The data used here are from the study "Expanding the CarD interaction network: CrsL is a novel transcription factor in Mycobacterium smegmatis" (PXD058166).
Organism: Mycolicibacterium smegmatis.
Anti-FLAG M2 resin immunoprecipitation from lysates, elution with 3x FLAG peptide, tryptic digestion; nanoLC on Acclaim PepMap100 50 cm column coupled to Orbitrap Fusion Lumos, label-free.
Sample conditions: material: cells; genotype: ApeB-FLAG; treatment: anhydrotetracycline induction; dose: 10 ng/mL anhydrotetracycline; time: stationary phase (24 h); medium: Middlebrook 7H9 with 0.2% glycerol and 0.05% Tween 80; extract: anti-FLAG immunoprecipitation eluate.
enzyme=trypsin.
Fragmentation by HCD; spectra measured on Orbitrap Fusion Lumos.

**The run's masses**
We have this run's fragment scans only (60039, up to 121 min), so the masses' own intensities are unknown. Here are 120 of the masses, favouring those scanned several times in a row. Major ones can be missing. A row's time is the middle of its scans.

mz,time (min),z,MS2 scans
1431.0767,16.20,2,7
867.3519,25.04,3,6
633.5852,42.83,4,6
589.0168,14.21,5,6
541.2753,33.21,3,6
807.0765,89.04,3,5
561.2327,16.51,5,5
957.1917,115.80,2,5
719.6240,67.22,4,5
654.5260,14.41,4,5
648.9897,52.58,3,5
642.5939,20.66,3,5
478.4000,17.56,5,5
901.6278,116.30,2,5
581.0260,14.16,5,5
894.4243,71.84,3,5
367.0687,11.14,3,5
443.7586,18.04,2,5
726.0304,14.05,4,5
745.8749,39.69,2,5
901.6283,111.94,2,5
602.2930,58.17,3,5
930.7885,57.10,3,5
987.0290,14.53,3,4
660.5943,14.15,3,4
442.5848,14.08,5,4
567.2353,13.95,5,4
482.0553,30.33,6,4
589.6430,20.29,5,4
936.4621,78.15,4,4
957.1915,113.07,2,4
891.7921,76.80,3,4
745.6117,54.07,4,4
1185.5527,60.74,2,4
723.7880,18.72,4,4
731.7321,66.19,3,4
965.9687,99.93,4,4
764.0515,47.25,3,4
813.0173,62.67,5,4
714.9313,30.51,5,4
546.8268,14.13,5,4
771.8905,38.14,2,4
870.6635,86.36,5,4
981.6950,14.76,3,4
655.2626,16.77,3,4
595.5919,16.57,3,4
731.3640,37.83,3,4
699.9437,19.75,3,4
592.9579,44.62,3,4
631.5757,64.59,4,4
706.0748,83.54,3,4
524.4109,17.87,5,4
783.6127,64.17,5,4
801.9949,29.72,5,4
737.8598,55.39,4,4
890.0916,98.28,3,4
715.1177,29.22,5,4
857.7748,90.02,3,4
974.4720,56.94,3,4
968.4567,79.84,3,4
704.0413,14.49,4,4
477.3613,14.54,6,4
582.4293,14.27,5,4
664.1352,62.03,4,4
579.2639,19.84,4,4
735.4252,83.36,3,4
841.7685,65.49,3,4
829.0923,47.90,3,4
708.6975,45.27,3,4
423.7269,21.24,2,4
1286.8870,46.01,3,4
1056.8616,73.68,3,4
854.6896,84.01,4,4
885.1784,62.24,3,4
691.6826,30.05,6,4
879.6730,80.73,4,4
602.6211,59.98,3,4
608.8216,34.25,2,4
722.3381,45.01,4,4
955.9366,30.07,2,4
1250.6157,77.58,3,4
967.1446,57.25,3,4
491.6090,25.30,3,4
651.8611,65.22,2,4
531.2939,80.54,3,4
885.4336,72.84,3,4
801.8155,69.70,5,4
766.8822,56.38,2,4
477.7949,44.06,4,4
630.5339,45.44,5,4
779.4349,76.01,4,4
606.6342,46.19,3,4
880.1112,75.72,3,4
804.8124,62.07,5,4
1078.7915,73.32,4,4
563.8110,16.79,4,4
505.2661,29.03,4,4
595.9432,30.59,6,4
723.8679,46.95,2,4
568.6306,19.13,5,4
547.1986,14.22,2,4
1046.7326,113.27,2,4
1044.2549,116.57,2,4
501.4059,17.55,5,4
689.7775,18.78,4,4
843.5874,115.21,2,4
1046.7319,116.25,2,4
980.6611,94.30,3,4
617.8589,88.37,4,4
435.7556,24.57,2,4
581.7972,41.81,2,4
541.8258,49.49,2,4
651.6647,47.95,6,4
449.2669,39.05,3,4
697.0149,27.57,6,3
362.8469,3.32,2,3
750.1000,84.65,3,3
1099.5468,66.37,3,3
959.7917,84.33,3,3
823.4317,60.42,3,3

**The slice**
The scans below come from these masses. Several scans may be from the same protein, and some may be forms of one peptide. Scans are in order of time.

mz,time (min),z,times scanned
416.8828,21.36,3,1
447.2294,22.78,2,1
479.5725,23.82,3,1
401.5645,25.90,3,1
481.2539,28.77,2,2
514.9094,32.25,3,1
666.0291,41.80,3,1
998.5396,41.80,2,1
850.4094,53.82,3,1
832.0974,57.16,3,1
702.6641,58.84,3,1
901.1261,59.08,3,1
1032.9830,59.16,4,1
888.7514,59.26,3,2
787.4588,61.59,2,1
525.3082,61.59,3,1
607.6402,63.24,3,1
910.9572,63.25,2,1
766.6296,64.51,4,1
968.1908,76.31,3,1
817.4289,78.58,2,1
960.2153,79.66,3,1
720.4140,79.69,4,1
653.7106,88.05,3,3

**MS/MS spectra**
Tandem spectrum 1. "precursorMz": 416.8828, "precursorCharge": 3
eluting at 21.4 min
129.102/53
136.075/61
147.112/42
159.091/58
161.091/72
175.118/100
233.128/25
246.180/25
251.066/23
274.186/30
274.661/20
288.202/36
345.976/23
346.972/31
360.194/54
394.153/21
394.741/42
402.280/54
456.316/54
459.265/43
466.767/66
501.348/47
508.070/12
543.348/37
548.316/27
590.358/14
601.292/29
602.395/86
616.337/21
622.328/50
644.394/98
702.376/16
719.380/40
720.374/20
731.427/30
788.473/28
Putative peptide: NSDGSWTVKVR, secure
Peak labels: 175.118 -> y1, 274.186 -> y2, 402.280 -> y3, 501.348 -> y4, 602.395 -> y5, 788.473 -> y6, 394.741 -> y6^2, 466.767 -> y8^2, 159.091 -> imm. W

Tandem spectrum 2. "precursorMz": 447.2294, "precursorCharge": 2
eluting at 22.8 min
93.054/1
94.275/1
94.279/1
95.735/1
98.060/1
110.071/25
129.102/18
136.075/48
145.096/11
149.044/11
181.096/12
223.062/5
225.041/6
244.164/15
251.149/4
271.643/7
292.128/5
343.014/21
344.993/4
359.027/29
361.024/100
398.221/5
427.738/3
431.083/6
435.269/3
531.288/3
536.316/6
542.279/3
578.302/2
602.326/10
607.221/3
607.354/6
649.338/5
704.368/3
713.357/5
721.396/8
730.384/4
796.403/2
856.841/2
Putative peptide: YQAWTPK, secure
Peak labels: 244.164 -> y2, 531.288 -> y4, 602.326 -> y5, 730.384 -> y6, 292.128 -> b2, 129.102 -> y1-H2O, 713.357 -> y6-NH3, 136.075 -> imm. Y

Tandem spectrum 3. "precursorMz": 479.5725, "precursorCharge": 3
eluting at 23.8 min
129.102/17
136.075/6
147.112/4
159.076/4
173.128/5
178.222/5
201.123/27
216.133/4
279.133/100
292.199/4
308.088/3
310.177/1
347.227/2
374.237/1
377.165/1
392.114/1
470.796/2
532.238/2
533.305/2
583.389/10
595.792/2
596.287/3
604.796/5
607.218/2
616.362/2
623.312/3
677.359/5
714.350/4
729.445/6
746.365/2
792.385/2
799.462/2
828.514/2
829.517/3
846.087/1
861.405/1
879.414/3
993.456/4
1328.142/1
Putative peptide: DLSKNSDGSWTVK, secure
Peak labels: 147.112 -> y1, 347.227 -> y3, 533.305 -> y4, 677.359 -> y6, 792.385 -> y7, 879.414 -> y8, 993.456 -> y9, 604.796 -> y11^2, 129.102 -> y1-H2O, 861.405 -> y8-H2O, 595.792 -> y11-H2O^2, 596.287 -> y11-NH3^2, 201.123 -> a2

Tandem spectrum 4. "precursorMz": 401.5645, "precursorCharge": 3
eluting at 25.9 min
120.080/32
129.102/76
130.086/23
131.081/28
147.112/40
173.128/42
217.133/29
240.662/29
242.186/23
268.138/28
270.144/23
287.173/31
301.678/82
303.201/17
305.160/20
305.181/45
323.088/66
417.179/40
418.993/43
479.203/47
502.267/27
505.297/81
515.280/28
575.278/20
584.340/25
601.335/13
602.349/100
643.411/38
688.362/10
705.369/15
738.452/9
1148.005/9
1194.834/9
Putative peptide: LKEMVPSLGTK, secure
Peak labels: 147.112 -> y1, 305.181 -> y3, 505.297 -> y5, 602.349 -> y6, 301.678 -> y6^2, 242.186 -> b2, 502.267 -> b4, 601.335 -> b5, 129.102 -> y1-H2O, 130.086 -> y1-NH3, 287.173 -> y3-H2O, 584.340 -> y6-H2O

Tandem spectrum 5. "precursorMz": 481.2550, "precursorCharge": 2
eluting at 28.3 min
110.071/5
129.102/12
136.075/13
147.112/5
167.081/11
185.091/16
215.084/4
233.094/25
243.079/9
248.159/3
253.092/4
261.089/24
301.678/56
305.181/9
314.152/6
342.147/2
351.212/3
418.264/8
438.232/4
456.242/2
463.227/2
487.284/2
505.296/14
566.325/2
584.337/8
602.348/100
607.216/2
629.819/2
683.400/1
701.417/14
Relative to scan 4, the neutral mass is about 241.18 Da lighter. Recurring here: scan 4's y1, y3, y5, y6 and y6^2. Shifted by that mass: scan 4's b4 to 261.089 (b2 here).
Putative peptide: EMVPSLGTK, secure
Peak labels: 147.112 -> y1, 248.159 -> y2, 305.181 -> y3, 418.264 -> y4, 505.296 -> y5, 602.348 -> y6, 301.678 -> y6^2, 701.417 -> y7, 351.212 -> y7^2, 261.089 -> b2, 129.102 -> y1-H2O, 487.284 -> y5-H2O, 584.337 -> y6-H2O, 683.400 -> y7-H2O, 243.079 -> b2-H2O, 342.147 -> b3-H2O, 233.094 -> a2, 167.081 -> int(PS-H2O), 185.091 -> int(PS), 456.242 -> int(PSLGT)

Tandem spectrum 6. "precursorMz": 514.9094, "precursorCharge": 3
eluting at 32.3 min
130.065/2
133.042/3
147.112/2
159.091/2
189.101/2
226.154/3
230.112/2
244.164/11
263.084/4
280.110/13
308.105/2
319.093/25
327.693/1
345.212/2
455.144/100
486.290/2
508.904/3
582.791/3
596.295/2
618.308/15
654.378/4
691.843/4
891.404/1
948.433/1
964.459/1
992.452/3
Putative peptide: C(+57.02)FADRYQAWTPK, secure
Peak labels: 147.112 -> y1, 244.164 -> y2, 345.212 -> y3, 582.791 -> y9^2, 618.308 -> y10^2, 691.843 -> y11^2, 308.105 -> b2, 226.154 -> y2-H2O, 133.042 -> a1, 280.110 -> a2, 508.904 -> prec-H2O^3, 159.091 -> imm. W

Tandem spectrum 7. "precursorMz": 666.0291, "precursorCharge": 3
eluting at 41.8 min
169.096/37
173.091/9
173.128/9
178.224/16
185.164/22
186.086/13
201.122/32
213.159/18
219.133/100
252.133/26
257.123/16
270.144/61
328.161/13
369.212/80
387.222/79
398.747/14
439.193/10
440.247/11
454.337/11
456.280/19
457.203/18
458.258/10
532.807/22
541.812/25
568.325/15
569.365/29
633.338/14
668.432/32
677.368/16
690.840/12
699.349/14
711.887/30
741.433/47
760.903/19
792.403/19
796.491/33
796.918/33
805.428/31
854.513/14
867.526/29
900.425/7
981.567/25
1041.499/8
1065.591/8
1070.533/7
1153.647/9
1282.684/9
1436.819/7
Putative peptide: VLKLDVQANTAEAANAPATV, secure
Peak labels: 219.133 -> y2, 387.222 -> y4, 458.258 -> y5, 213.159 -> b2, 454.337 -> b4, 569.365 -> b5, 668.432 -> b6, 796.491 -> b7, 398.747 -> b7^2, 867.526 -> b8, 981.567 -> b9, 541.812 -> b10^2, 1153.647 -> b11, 1282.684 -> b12, 677.368 -> b13^2, 805.428 -> b16^2, 201.122 -> y2-H2O, 369.212 -> y4-H2O, 440.247 -> y5-H2O, 1065.591 -> b10-NH3, 532.807 -> b10-H2O^2, 568.325 -> b11-H2O^2, 633.338 -> b12-NH3^2, 760.903 -> b15-H2O^2, 796.918 -> b16-NH3^2, 185.164 -> a2, 169.096 -> int(AP), 173.091 -> int(TA), 186.086 -> int(AN), 252.133 -> int(PAT-H2O), 257.123 -> int(AAN), 270.144 -> int(PAT), 328.161 -> int(AANA), 456.280 -> int(KLDV)

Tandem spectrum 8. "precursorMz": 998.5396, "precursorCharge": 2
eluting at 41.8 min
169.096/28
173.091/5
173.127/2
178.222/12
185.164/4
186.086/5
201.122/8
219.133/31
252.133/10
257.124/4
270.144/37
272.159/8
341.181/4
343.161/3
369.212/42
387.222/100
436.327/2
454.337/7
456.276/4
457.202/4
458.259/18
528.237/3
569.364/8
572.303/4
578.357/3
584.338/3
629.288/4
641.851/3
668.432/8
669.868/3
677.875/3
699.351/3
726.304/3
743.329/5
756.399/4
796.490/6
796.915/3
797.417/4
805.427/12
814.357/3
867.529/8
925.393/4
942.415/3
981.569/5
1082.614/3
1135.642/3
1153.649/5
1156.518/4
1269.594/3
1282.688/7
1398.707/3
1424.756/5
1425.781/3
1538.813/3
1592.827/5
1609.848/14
Same neutral mass as scan 7, in a different charge state and at about the same time. The peaks in common include scan 7's b8, b9, b11, b12, b16^2, y2, y4 and y5.
Putative peptide: VLKLDVQANTAEAANAPATV, secure
Peak labels: 219.133 -> y2, 387.222 -> y4, 458.259 -> y5, 572.303 -> y6, 454.337 -> b4, 569.364 -> b5, 668.432 -> b6, 796.490 -> b7, 867.529 -> b8, 981.569 -> b9, 1082.614 -> b10, 1153.649 -> b11, 1282.688 -> b12, 641.851 -> b12^2, 1538.813 -> b15, 1609.848 -> b16, 805.427 -> b16^2, 201.122 -> y2-H2O, 272.159 -> y3-H2O, 369.212 -> y4-H2O, 436.327 -> b4-H2O, 1135.642 -> b11-H2O, 1592.827 -> b16-NH3, 796.915 -> b16-NH3^2, 185.164 -> a2, 169.096 -> int(AP), 173.091 -> int(TA), 186.086 -> int(AN), 252.133 -> int(PAT-H2O), 257.124 -> int(AAN), 270.144 -> int(PAT), 341.181 -> int(APAT), 343.161 -> int(DVQ), 797.417 -> b16-NH3^2 13C

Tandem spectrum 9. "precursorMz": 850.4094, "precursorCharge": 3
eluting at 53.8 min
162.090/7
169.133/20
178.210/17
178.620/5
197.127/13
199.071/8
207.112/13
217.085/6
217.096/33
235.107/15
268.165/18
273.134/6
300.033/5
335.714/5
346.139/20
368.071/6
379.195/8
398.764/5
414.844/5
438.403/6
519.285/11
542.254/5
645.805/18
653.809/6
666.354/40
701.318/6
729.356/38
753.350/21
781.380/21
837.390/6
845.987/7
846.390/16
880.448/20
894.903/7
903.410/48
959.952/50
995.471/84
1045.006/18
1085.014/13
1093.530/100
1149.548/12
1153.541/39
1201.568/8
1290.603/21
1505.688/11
Putative peptide: FSEPVALNWSQHGTDVDFGSLSR, secure
Peak labels: 519.285 -> y5, 666.354 -> y6, 781.380 -> y7, 880.448 -> y8, 995.471 -> y9, 1153.541 -> y11, 1290.603 -> y12, 645.805 -> y12^2, 1505.688 -> y14, 753.350 -> y14^2, 846.390 -> y15^2, 903.410 -> y16^2, 959.952 -> y17^2, 1045.006 -> y19^2, 1093.530 -> y20^2, 729.356 -> y20^3, 1201.568 -> y22^2, 235.107 -> b2, 701.318 -> y13-NH3^2, 837.390 -> y15-H2O^2, 894.903 -> y16-NH3^2, 1085.014 -> y20-NH3^2, 1149.548 -> y21-NH3^2, 217.096 -> b2-H2O, 346.139 -> b3-H2O, 542.254 -> b5-H2O, 207.112 -> a2, 169.133 -> int(PV-CO), 197.127 -> int(PV), 268.165 -> int(PVA)

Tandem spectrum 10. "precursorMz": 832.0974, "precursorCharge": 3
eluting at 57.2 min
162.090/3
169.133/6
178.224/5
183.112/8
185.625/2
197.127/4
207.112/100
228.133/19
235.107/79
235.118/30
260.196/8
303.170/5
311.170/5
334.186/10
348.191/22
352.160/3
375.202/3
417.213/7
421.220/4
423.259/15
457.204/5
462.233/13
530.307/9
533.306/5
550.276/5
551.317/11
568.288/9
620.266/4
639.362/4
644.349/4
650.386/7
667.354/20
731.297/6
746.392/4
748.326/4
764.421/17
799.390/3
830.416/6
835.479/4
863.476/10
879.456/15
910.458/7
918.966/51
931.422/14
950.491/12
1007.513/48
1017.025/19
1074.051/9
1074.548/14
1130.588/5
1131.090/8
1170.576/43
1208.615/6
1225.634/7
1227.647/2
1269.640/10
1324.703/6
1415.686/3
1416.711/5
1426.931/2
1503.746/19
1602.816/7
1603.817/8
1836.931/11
Putative peptide: SFLNPVPHVSFVYGADNVQYLK, secure
Peak labels: 260.196 -> y2, 423.259 -> y3, 551.317 -> y4, 650.386 -> y5, 764.421 -> y6, 879.456 -> y7, 950.491 -> y8, 1007.513 -> y9, 1170.576 -> y10, 1269.640 -> y11, 1416.711 -> y12, 1503.746 -> y13, 1602.816 -> y14, 1836.931 -> y16, 918.966 -> y16^2, 1017.025 -> y18^2, 1074.051 -> y19^2, 1130.588 -> y20^2, 235.107 -> b2, 348.191 -> b3, 462.233 -> b4, 1225.634 -> b11, 1324.703 -> b12, 533.306 -> y4-H2O, 910.458 -> y16-NH3^2, 1208.615 -> b11-NH3, 207.112 -> a2, 169.133 -> int(PV-CO), 197.127 -> int(PV), 228.133 -> int(LN), 235.118 -> int(PH), 311.170 -> int(NPV), 334.186 -> int(VPH), 375.202 -> int(FLN), 421.220 -> int(PHVS), 457.204 -> int(DNVQ), 530.307 -> int(PVPHV), 568.288 -> int(PHVSF), 667.354 -> int(PHVSFV), 1074.548 -> y19^2 13C, 1131.090 -> y20^2 13C, 1603.817 -> y14 13C

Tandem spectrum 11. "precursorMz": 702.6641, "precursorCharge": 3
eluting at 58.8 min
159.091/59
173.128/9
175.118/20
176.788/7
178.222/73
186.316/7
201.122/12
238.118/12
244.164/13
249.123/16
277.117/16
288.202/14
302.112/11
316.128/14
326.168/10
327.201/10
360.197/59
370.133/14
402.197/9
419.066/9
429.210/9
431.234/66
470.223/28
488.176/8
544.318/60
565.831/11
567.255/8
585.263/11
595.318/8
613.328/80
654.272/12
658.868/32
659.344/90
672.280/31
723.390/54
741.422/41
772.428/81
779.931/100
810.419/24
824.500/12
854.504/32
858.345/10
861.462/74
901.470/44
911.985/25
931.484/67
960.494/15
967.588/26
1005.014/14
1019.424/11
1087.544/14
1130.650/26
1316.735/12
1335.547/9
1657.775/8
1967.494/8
Putative peptide: EFAPSAVDSDWELDIAGQR, secure
Peak labels: 175.118 -> y1, 360.197 -> y3, 431.234 -> y4, 544.318 -> y5, 659.344 -> y6, 772.428 -> y7, 901.470 -> y8, 1087.544 -> y9, 277.117 -> b2, 1019.424 -> b10, 585.263 -> b6-H2O, 249.123 -> a2, 429.210 -> int(WEL), 470.223 -> int(PSAVD), 159.091 -> imm. W

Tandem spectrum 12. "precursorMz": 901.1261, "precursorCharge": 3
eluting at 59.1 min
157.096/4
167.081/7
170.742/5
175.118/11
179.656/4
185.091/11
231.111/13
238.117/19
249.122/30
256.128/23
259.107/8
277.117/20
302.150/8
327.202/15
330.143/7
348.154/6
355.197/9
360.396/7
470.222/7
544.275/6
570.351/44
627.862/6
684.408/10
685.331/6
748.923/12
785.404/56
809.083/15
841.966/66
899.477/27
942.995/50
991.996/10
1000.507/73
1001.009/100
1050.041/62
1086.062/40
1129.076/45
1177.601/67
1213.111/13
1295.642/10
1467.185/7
Putative peptide: EFAPSAVDSDWELDIAGQRVQVIR, secure
Peak labels: 175.118 -> y1, 570.351 -> y10^2, 627.862 -> y11^2, 684.408 -> y12^2, 748.923 -> y13^2, 841.966 -> y14^2, 899.477 -> y15^2, 942.995 -> y16^2, 1000.507 -> y17^2, 1050.041 -> y18^2, 1129.076 -> y20^2, 1177.601 -> y21^2, 785.404 -> y21^3, 1213.111 -> y22^2, 809.083 -> y22^3, 277.117 -> b2, 348.154 -> b3, 991.996 -> y17-NH3^2, 259.107 -> b2-H2O, 330.143 -> b3-H2O, 249.122 -> a2, 157.096 -> int(PS-CO), 167.081 -> int(PS-H2O), 185.091 -> int(PS), 238.117 -> int(APS-H2O), 256.128 -> int(APS), 327.202 -> int(VQV), 355.197 -> int(PSAV), 470.222 -> int(PSAVD), 1001.009 -> y17^2 13C

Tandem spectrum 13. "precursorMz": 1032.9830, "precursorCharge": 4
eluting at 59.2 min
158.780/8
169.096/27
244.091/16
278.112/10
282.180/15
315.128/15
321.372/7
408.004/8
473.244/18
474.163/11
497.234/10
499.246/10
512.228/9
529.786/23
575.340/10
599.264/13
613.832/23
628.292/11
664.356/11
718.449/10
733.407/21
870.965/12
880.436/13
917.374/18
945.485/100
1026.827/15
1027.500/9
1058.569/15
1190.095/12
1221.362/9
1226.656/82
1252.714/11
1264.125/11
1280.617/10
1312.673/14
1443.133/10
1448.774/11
Putative peptide: LDGAAAESSDPWNNAGTGHSALC(+57.02)ELNYTPALPDGTIDISK, uncertain
Peak labels: 575.340 -> y5, 733.407 -> y7, 945.485 -> y9, 473.244 -> y9^2, 1058.569 -> y10, 529.786 -> y10^2, 1226.656 -> y12, 613.832 -> y12^2, 664.356 -> y13^2, 499.246 -> b6, 628.292 -> b7, 917.374 -> b10, 169.096 -> int(PA), 244.091 -> int(DGA), 278.112 -> int(NY), 282.180 -> int(PAL), 315.128 -> int(DGAA), 599.264 -> int(PDGTID)

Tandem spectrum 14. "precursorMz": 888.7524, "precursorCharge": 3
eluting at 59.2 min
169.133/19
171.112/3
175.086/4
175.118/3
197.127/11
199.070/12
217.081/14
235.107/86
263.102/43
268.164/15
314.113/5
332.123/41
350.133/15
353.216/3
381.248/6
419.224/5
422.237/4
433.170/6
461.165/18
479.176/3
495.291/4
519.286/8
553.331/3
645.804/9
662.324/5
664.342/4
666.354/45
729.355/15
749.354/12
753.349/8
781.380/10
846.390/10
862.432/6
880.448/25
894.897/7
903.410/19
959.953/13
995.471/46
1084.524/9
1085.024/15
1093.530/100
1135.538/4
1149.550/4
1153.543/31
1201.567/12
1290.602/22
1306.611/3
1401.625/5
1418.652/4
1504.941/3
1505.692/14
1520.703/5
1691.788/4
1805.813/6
Relative to scan 9, the neutral mass is about 115.03 Da heavier. Shared peaks include that scan's y12^2, y14, y14^2, y15^2, y16^2, y17^2, y20^2 and y22^2. Moved by the same mass: that scan's b2 to 350.133 (b3 here).
Putative peptide: DFSEPVALNWSQHGTDVDFGSLSR, secure
Peak labels: 175.118 -> y1, 519.286 -> y5, 666.354 -> y6, 781.380 -> y7, 880.448 -> y8, 995.471 -> y9, 1153.543 -> y11, 1290.602 -> y12, 645.804 -> y12^2, 1418.652 -> y13, 1505.692 -> y14, 753.349 -> y14^2, 846.390 -> y15^2, 1805.813 -> y16, 903.410 -> y16^2, 959.953 -> y17^2, 1093.530 -> y20^2, 1201.567 -> y22^2, 263.102 -> b2, 350.133 -> b3, 479.176 -> b4, 862.432 -> y8-H2O, 1135.538 -> y11-H2O, 1401.625 -> y13-NH3, 894.897 -> y16-NH3^2, 1084.524 -> y20-H2O^2, 1085.024 -> y20-NH3^2, 332.123 -> b3-H2O, 461.165 -> b4-H2O, 235.107 -> a2, 169.133 -> int(PV-CO), 171.112 -> int(VA), 197.127 -> int(PV), 199.070 -> int(SE-H2O), 217.081 -> int(SE), 268.164 -> int(PVA), 381.248 -> int(PVAL), 495.291 -> int(PVALN)

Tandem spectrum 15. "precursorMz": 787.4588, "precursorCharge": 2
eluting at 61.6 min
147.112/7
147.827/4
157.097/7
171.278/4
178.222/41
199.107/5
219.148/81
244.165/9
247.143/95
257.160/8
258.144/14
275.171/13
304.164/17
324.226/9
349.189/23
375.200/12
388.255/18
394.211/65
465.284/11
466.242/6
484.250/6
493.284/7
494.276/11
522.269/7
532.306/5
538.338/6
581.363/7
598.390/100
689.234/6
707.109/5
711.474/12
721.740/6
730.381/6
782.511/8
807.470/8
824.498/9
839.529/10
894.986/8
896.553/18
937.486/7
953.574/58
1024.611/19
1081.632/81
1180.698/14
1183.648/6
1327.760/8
Putative peptide: FVFVGAGGGALPLLQK, secure
Peak labels: 147.112 -> y1, 275.171 -> y2, 388.255 -> y3, 598.390 -> y5, 711.474 -> y6, 782.511 -> y7, 839.529 -> y8, 896.553 -> y9, 953.574 -> y10, 1024.611 -> y11, 1081.632 -> y12, 1180.698 -> y13, 1327.760 -> y14, 247.143 -> b2, 394.211 -> b3, 493.284 -> b4, 257.160 -> y2-H2O, 258.144 -> y2-NH3, 581.363 -> y5-NH3, 219.148 -> a2, 465.284 -> a4, 157.097 -> int(VG), 304.164 -> int(FVG), 324.226 -> int(LPL), 375.200 -> int(FVGA)

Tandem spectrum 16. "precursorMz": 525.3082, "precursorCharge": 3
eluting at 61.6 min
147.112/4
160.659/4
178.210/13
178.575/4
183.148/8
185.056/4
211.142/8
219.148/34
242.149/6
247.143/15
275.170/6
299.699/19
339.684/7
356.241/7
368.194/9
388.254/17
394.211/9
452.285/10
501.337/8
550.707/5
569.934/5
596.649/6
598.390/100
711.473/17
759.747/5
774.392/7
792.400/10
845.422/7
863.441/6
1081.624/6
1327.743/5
The same neutral mass as scan 15, in a different charge state and at about the same time. Shared peaks include that scan's b2, b3, y1, y2, y3, y5, y6 and y12.
Putative peptide: FVFVGAGGGALPLLQK, secure
Peak labels: 147.112 -> y1, 275.170 -> y2, 388.254 -> y3, 501.337 -> y4, 598.390 -> y5, 299.699 -> y5^2, 711.473 -> y6, 356.241 -> y6^2, 1081.624 -> y12, 247.143 -> b2, 394.211 -> b3, 792.400 -> b9, 863.441 -> b10, 774.392 -> b9-H2O, 845.422 -> b10-H2O, 219.148 -> a2, 183.148 -> int(LP-CO), 211.142 -> int(LP), 242.149 -> int(LQ), 452.285 -> int(PLLQ)

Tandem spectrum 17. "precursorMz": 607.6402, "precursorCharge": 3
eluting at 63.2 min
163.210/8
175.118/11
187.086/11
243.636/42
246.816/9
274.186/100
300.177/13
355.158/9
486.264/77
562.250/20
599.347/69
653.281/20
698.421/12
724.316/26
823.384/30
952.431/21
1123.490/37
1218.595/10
Putative peptide: (-17.03)-QFWAHAVENGVLPDVR, secure
Peak labels: 175.118 -> y1, 274.186 -> y2, 486.264 -> y4, 243.636 -> y4^2, 599.347 -> y5, 300.177 -> y5^2, 698.421 -> y6, 653.281 -> b5, 724.316 -> b6, 823.384 -> b7, 952.431 -> b8, 1123.490 -> b10, 562.250 -> b10^2

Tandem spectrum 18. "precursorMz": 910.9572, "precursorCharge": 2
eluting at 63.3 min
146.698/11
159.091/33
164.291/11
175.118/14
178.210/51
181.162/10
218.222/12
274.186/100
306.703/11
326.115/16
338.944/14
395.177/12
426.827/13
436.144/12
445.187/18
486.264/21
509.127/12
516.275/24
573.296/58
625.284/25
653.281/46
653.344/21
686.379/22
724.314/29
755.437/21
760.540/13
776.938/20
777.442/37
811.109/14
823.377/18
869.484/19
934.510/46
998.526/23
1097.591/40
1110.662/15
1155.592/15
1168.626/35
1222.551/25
The same neutral mass as scan 17, in a different charge state and at about the same time. Recurring here: scan 17's b5, b6, b7, y1, y2 and y4.
Putative peptide: (-17.03)-QFWAHAVENGVLPDVR, secure
Peak labels: 175.118 -> y1, 274.186 -> y2, 486.264 -> y4, 755.437 -> y7, 869.484 -> y8, 998.526 -> y9, 1097.591 -> y10, 1168.626 -> y11, 653.344 -> y12^2, 445.187 -> b3, 653.281 -> b5, 724.314 -> b6, 823.377 -> b7, 1222.551 -> b11, 625.284 -> a5, 395.177 -> int(WAH), 159.091 -> imm. W

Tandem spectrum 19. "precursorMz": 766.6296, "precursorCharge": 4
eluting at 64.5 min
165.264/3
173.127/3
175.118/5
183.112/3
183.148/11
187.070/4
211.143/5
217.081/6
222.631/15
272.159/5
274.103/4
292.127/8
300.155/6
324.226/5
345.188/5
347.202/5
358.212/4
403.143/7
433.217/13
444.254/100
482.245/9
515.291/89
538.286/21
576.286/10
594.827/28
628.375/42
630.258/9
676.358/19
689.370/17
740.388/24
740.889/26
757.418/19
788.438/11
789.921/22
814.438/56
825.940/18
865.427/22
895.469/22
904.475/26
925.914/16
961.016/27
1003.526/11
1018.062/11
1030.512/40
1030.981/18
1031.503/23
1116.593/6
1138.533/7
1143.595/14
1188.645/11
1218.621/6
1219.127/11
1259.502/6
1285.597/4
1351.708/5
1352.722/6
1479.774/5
Putative peptide: ARYNALVTNPLFASMEFIDDKDEFTR, probable
Peak labels: 175.118 -> y1, 1138.533 -> y9, 1285.597 -> y10, 925.914 -> y15^2, 1030.981 -> y17^2, 576.286 -> b5, 689.370 -> b6, 345.188 -> b6^2, 788.438 -> b7, 1003.526 -> b9
Likely also present: TTHHLFQPLLYQVATGIISEGEIAPATR [z=4] - 347.202 -> y3, 444.254 -> y4, 515.291 -> y5, 628.375 -> y6, 757.418 -> y7, 814.438 -> y8, 865.427 -> b7, 1030.512 -> y10, 1143.595 -> y11, 1188.645 -> b10, 1351.708 -> b11, 1479.774 -> b12

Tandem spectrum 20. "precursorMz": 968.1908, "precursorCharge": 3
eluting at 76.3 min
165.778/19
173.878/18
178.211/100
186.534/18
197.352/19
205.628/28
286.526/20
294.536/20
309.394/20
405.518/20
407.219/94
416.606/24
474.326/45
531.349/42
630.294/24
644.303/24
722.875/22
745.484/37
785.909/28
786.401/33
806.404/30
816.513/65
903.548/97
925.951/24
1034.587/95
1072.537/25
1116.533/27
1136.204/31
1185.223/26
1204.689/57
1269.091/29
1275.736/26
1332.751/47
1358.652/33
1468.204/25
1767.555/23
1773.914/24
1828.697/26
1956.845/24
Putative peptide: SEANAGTNAKTDVVLVGAGIMSATLGTLIK, probable
Peak labels: 474.326 -> y4, 531.349 -> y5, 745.484 -> y7, 816.513 -> y8, 903.548 -> y9, 1034.587 -> y10, 1204.689 -> y12, 1275.736 -> y13, 1332.751 -> y14, 630.294 -> b13^2, 1358.652 -> b14, 785.909 -> b16^2

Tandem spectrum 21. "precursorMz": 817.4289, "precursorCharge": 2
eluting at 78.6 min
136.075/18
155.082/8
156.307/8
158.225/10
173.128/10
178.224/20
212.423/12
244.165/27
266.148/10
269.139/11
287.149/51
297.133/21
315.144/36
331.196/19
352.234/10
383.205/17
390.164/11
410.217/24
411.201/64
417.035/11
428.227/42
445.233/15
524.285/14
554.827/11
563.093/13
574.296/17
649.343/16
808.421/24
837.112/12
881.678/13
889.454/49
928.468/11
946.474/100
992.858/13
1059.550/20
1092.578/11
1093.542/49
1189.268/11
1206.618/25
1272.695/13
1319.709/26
Putative peptide: QWLLFGPFAGWSPK, secure
Peak labels: 244.165 -> y2, 331.196 -> y3, 574.296 -> y5, 889.454 -> y8, 445.233 -> y8^2, 946.474 -> y9, 1093.542 -> y10, 1206.618 -> y11, 1319.709 -> y12, 315.144 -> b2, 428.227 -> b3, 928.468 -> y9-H2O, 297.133 -> b2-H2O, 410.217 -> b3-H2O, 411.201 -> b3-NH3, 524.285 -> b4-NH3, 287.149 -> a2, 808.421 -> prec-H2O^2, 155.082 -> int(GP)

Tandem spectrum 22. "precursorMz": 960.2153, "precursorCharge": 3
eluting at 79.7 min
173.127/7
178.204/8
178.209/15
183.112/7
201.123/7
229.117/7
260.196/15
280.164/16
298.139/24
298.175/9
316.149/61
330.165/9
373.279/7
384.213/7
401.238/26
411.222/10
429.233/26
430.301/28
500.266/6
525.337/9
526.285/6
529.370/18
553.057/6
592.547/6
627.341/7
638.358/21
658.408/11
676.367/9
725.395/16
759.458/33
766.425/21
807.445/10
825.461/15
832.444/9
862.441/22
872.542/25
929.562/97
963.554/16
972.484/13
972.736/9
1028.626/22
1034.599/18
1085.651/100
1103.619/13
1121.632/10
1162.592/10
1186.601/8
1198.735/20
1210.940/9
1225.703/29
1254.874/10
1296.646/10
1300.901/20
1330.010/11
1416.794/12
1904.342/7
Putative peptide: VTDLPLSVKPNNLASMLGVGLTEVGLLK, secure
Peak labels: 260.196 -> y2, 373.279 -> y3, 430.301 -> y4, 529.370 -> y5, 658.408 -> y6, 759.458 -> y7, 872.542 -> y8, 929.562 -> y9, 1028.626 -> y10, 1085.651 -> y11, 1198.735 -> y12, 1225.703 -> y24^2, 201.123 -> b2, 316.149 -> b3, 429.233 -> b4, 526.285 -> b5, 825.461 -> b8, 183.112 -> b2-H2O, 298.139 -> b3-H2O, 411.222 -> b4-H2O, 766.425 -> b15-H2O^2, 832.444 -> b16-NH3^2, 173.127 -> a2, 401.238 -> a4, 229.117 -> int(DL), 280.164 -> int(PLS-H2O), 298.175 -> int(PLS), 330.165 -> int(TDL), 525.337 -> int(PLSVK)

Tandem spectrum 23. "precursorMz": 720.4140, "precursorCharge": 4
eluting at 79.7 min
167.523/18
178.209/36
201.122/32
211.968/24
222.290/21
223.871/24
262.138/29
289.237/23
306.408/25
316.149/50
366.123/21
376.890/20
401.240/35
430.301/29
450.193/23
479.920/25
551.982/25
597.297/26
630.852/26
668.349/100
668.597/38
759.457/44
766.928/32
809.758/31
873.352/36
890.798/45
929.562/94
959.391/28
Same neutral mass as scan 22, at another charge and at about the same time. The peaks in common include scan 22's b2, b3, y4, y7 and y9.
Putative peptide: VTDLPLSVKPNNLASMLGVGLTEVGLLK, uncertain
Peak labels: 430.301 -> y4, 759.457 -> y7, 929.562 -> y9, 201.122 -> b2, 316.149 -> b3, 630.852 -> b12-H2O^2, 597.297 -> int(PNNLAS)

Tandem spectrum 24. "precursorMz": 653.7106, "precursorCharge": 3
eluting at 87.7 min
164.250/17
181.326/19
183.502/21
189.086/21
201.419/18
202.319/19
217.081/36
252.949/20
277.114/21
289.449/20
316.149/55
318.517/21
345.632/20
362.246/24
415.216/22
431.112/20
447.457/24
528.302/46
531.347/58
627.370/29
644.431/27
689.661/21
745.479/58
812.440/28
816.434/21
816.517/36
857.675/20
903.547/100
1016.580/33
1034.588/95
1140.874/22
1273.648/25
Relative to scan 20, this peptide measures about 943.44 Da lighter. Recurring here: that scan's y5, y7, y8, y9 and y10. Moved by the same mass: that scan's b14 to 415.216 (b4 here).
Putative peptide: TDVVLVGAGIMSATLGTLIK, secure
Peak labels: 531.347 -> y5, 644.431 -> y6, 745.479 -> y7, 816.517 -> y8, 903.547 -> y9, 1034.588 -> y10, 217.081 -> b2, 316.149 -> b3, 415.216 -> b4, 528.302 -> b5, 627.370 -> b6, 812.440 -> b9, 1016.580 -> y10-H2O, 189.086 -> a2

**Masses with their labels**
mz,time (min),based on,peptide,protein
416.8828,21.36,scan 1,NSDGSWTVKVR,mqo
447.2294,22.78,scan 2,YQAWTPK,mqo
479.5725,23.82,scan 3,DLSKNSDGSWTVK,mqo
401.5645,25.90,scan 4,LKEMVPSLGTK,mqo
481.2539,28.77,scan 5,EMVPSLGTK,mqo
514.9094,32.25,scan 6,C(+57.02)FADRYQAWTPK,mqo
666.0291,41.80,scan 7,VLKLDVQANTAEAANAPATV,mqo
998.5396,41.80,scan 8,VLKLDVQANTAEAANAPATV,mqo
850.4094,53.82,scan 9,FSEPVALNWSQHGTDVDFGSLSR,mqo
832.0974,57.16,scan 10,SFLNPVPHVSFVYGADNVQYLK,mqo
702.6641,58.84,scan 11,EFAPSAVDSDWELDIAGQR,mqo
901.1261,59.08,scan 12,EFAPSAVDSDWELDIAGQRVQVIR,mqo
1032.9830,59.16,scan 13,LDGAAAESSDPWNNAGTGHSALC(+57.02)ELNYTPALPDGTIDISK (uncertain),"mqo, if the peptide is right"
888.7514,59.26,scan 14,DFSEPVALNWSQHGTDVDFGSLSR,mqo
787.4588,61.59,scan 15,FVFVGAGGGALPLLQK,mqo
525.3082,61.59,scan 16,FVFVGAGGGALPLLQK,mqo
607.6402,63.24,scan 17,(-17.03)-QFWAHAVENGVLPDVR,mqo
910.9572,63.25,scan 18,(-17.03)-QFWAHAVENGVLPDVR,mqo
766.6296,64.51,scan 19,ARYNALVTNPLFASMEFIDDKDEFTR,mqo
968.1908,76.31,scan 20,SEANAGTNAKTDVVLVGAGIMSATLGTLIK,mqo
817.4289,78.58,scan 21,QWLLFGPFAGWSPK,mqo
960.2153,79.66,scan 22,VTDLPLSVKPNNLASMLGVGLTEVGLLK,mqo
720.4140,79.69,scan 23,VTDLPLSVKPNNLASMLGVGLTEVGLLK (uncertain),"mqo, if the peptide is right"
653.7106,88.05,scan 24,TDVVLVGAGIMSATLGTLIK,mqo

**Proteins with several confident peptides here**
- Scans 1, 2, 3, 4, 5, 6, 7, 8, 9, 10, 11, 12, 14, 15, 16, 17, 18, 19, 20, 21, 22 and 24: 19 peptides of Probable malate:quinone oxidoreductase (mqo, A0QVL2). These scans cover residues 2-31, 97-160, 170-193, 214-228, 242-257, 316-329, 336-363, 382-405, 451-473 and 491-510 of its 510 residues. Scans 13 and 23 may belong here too.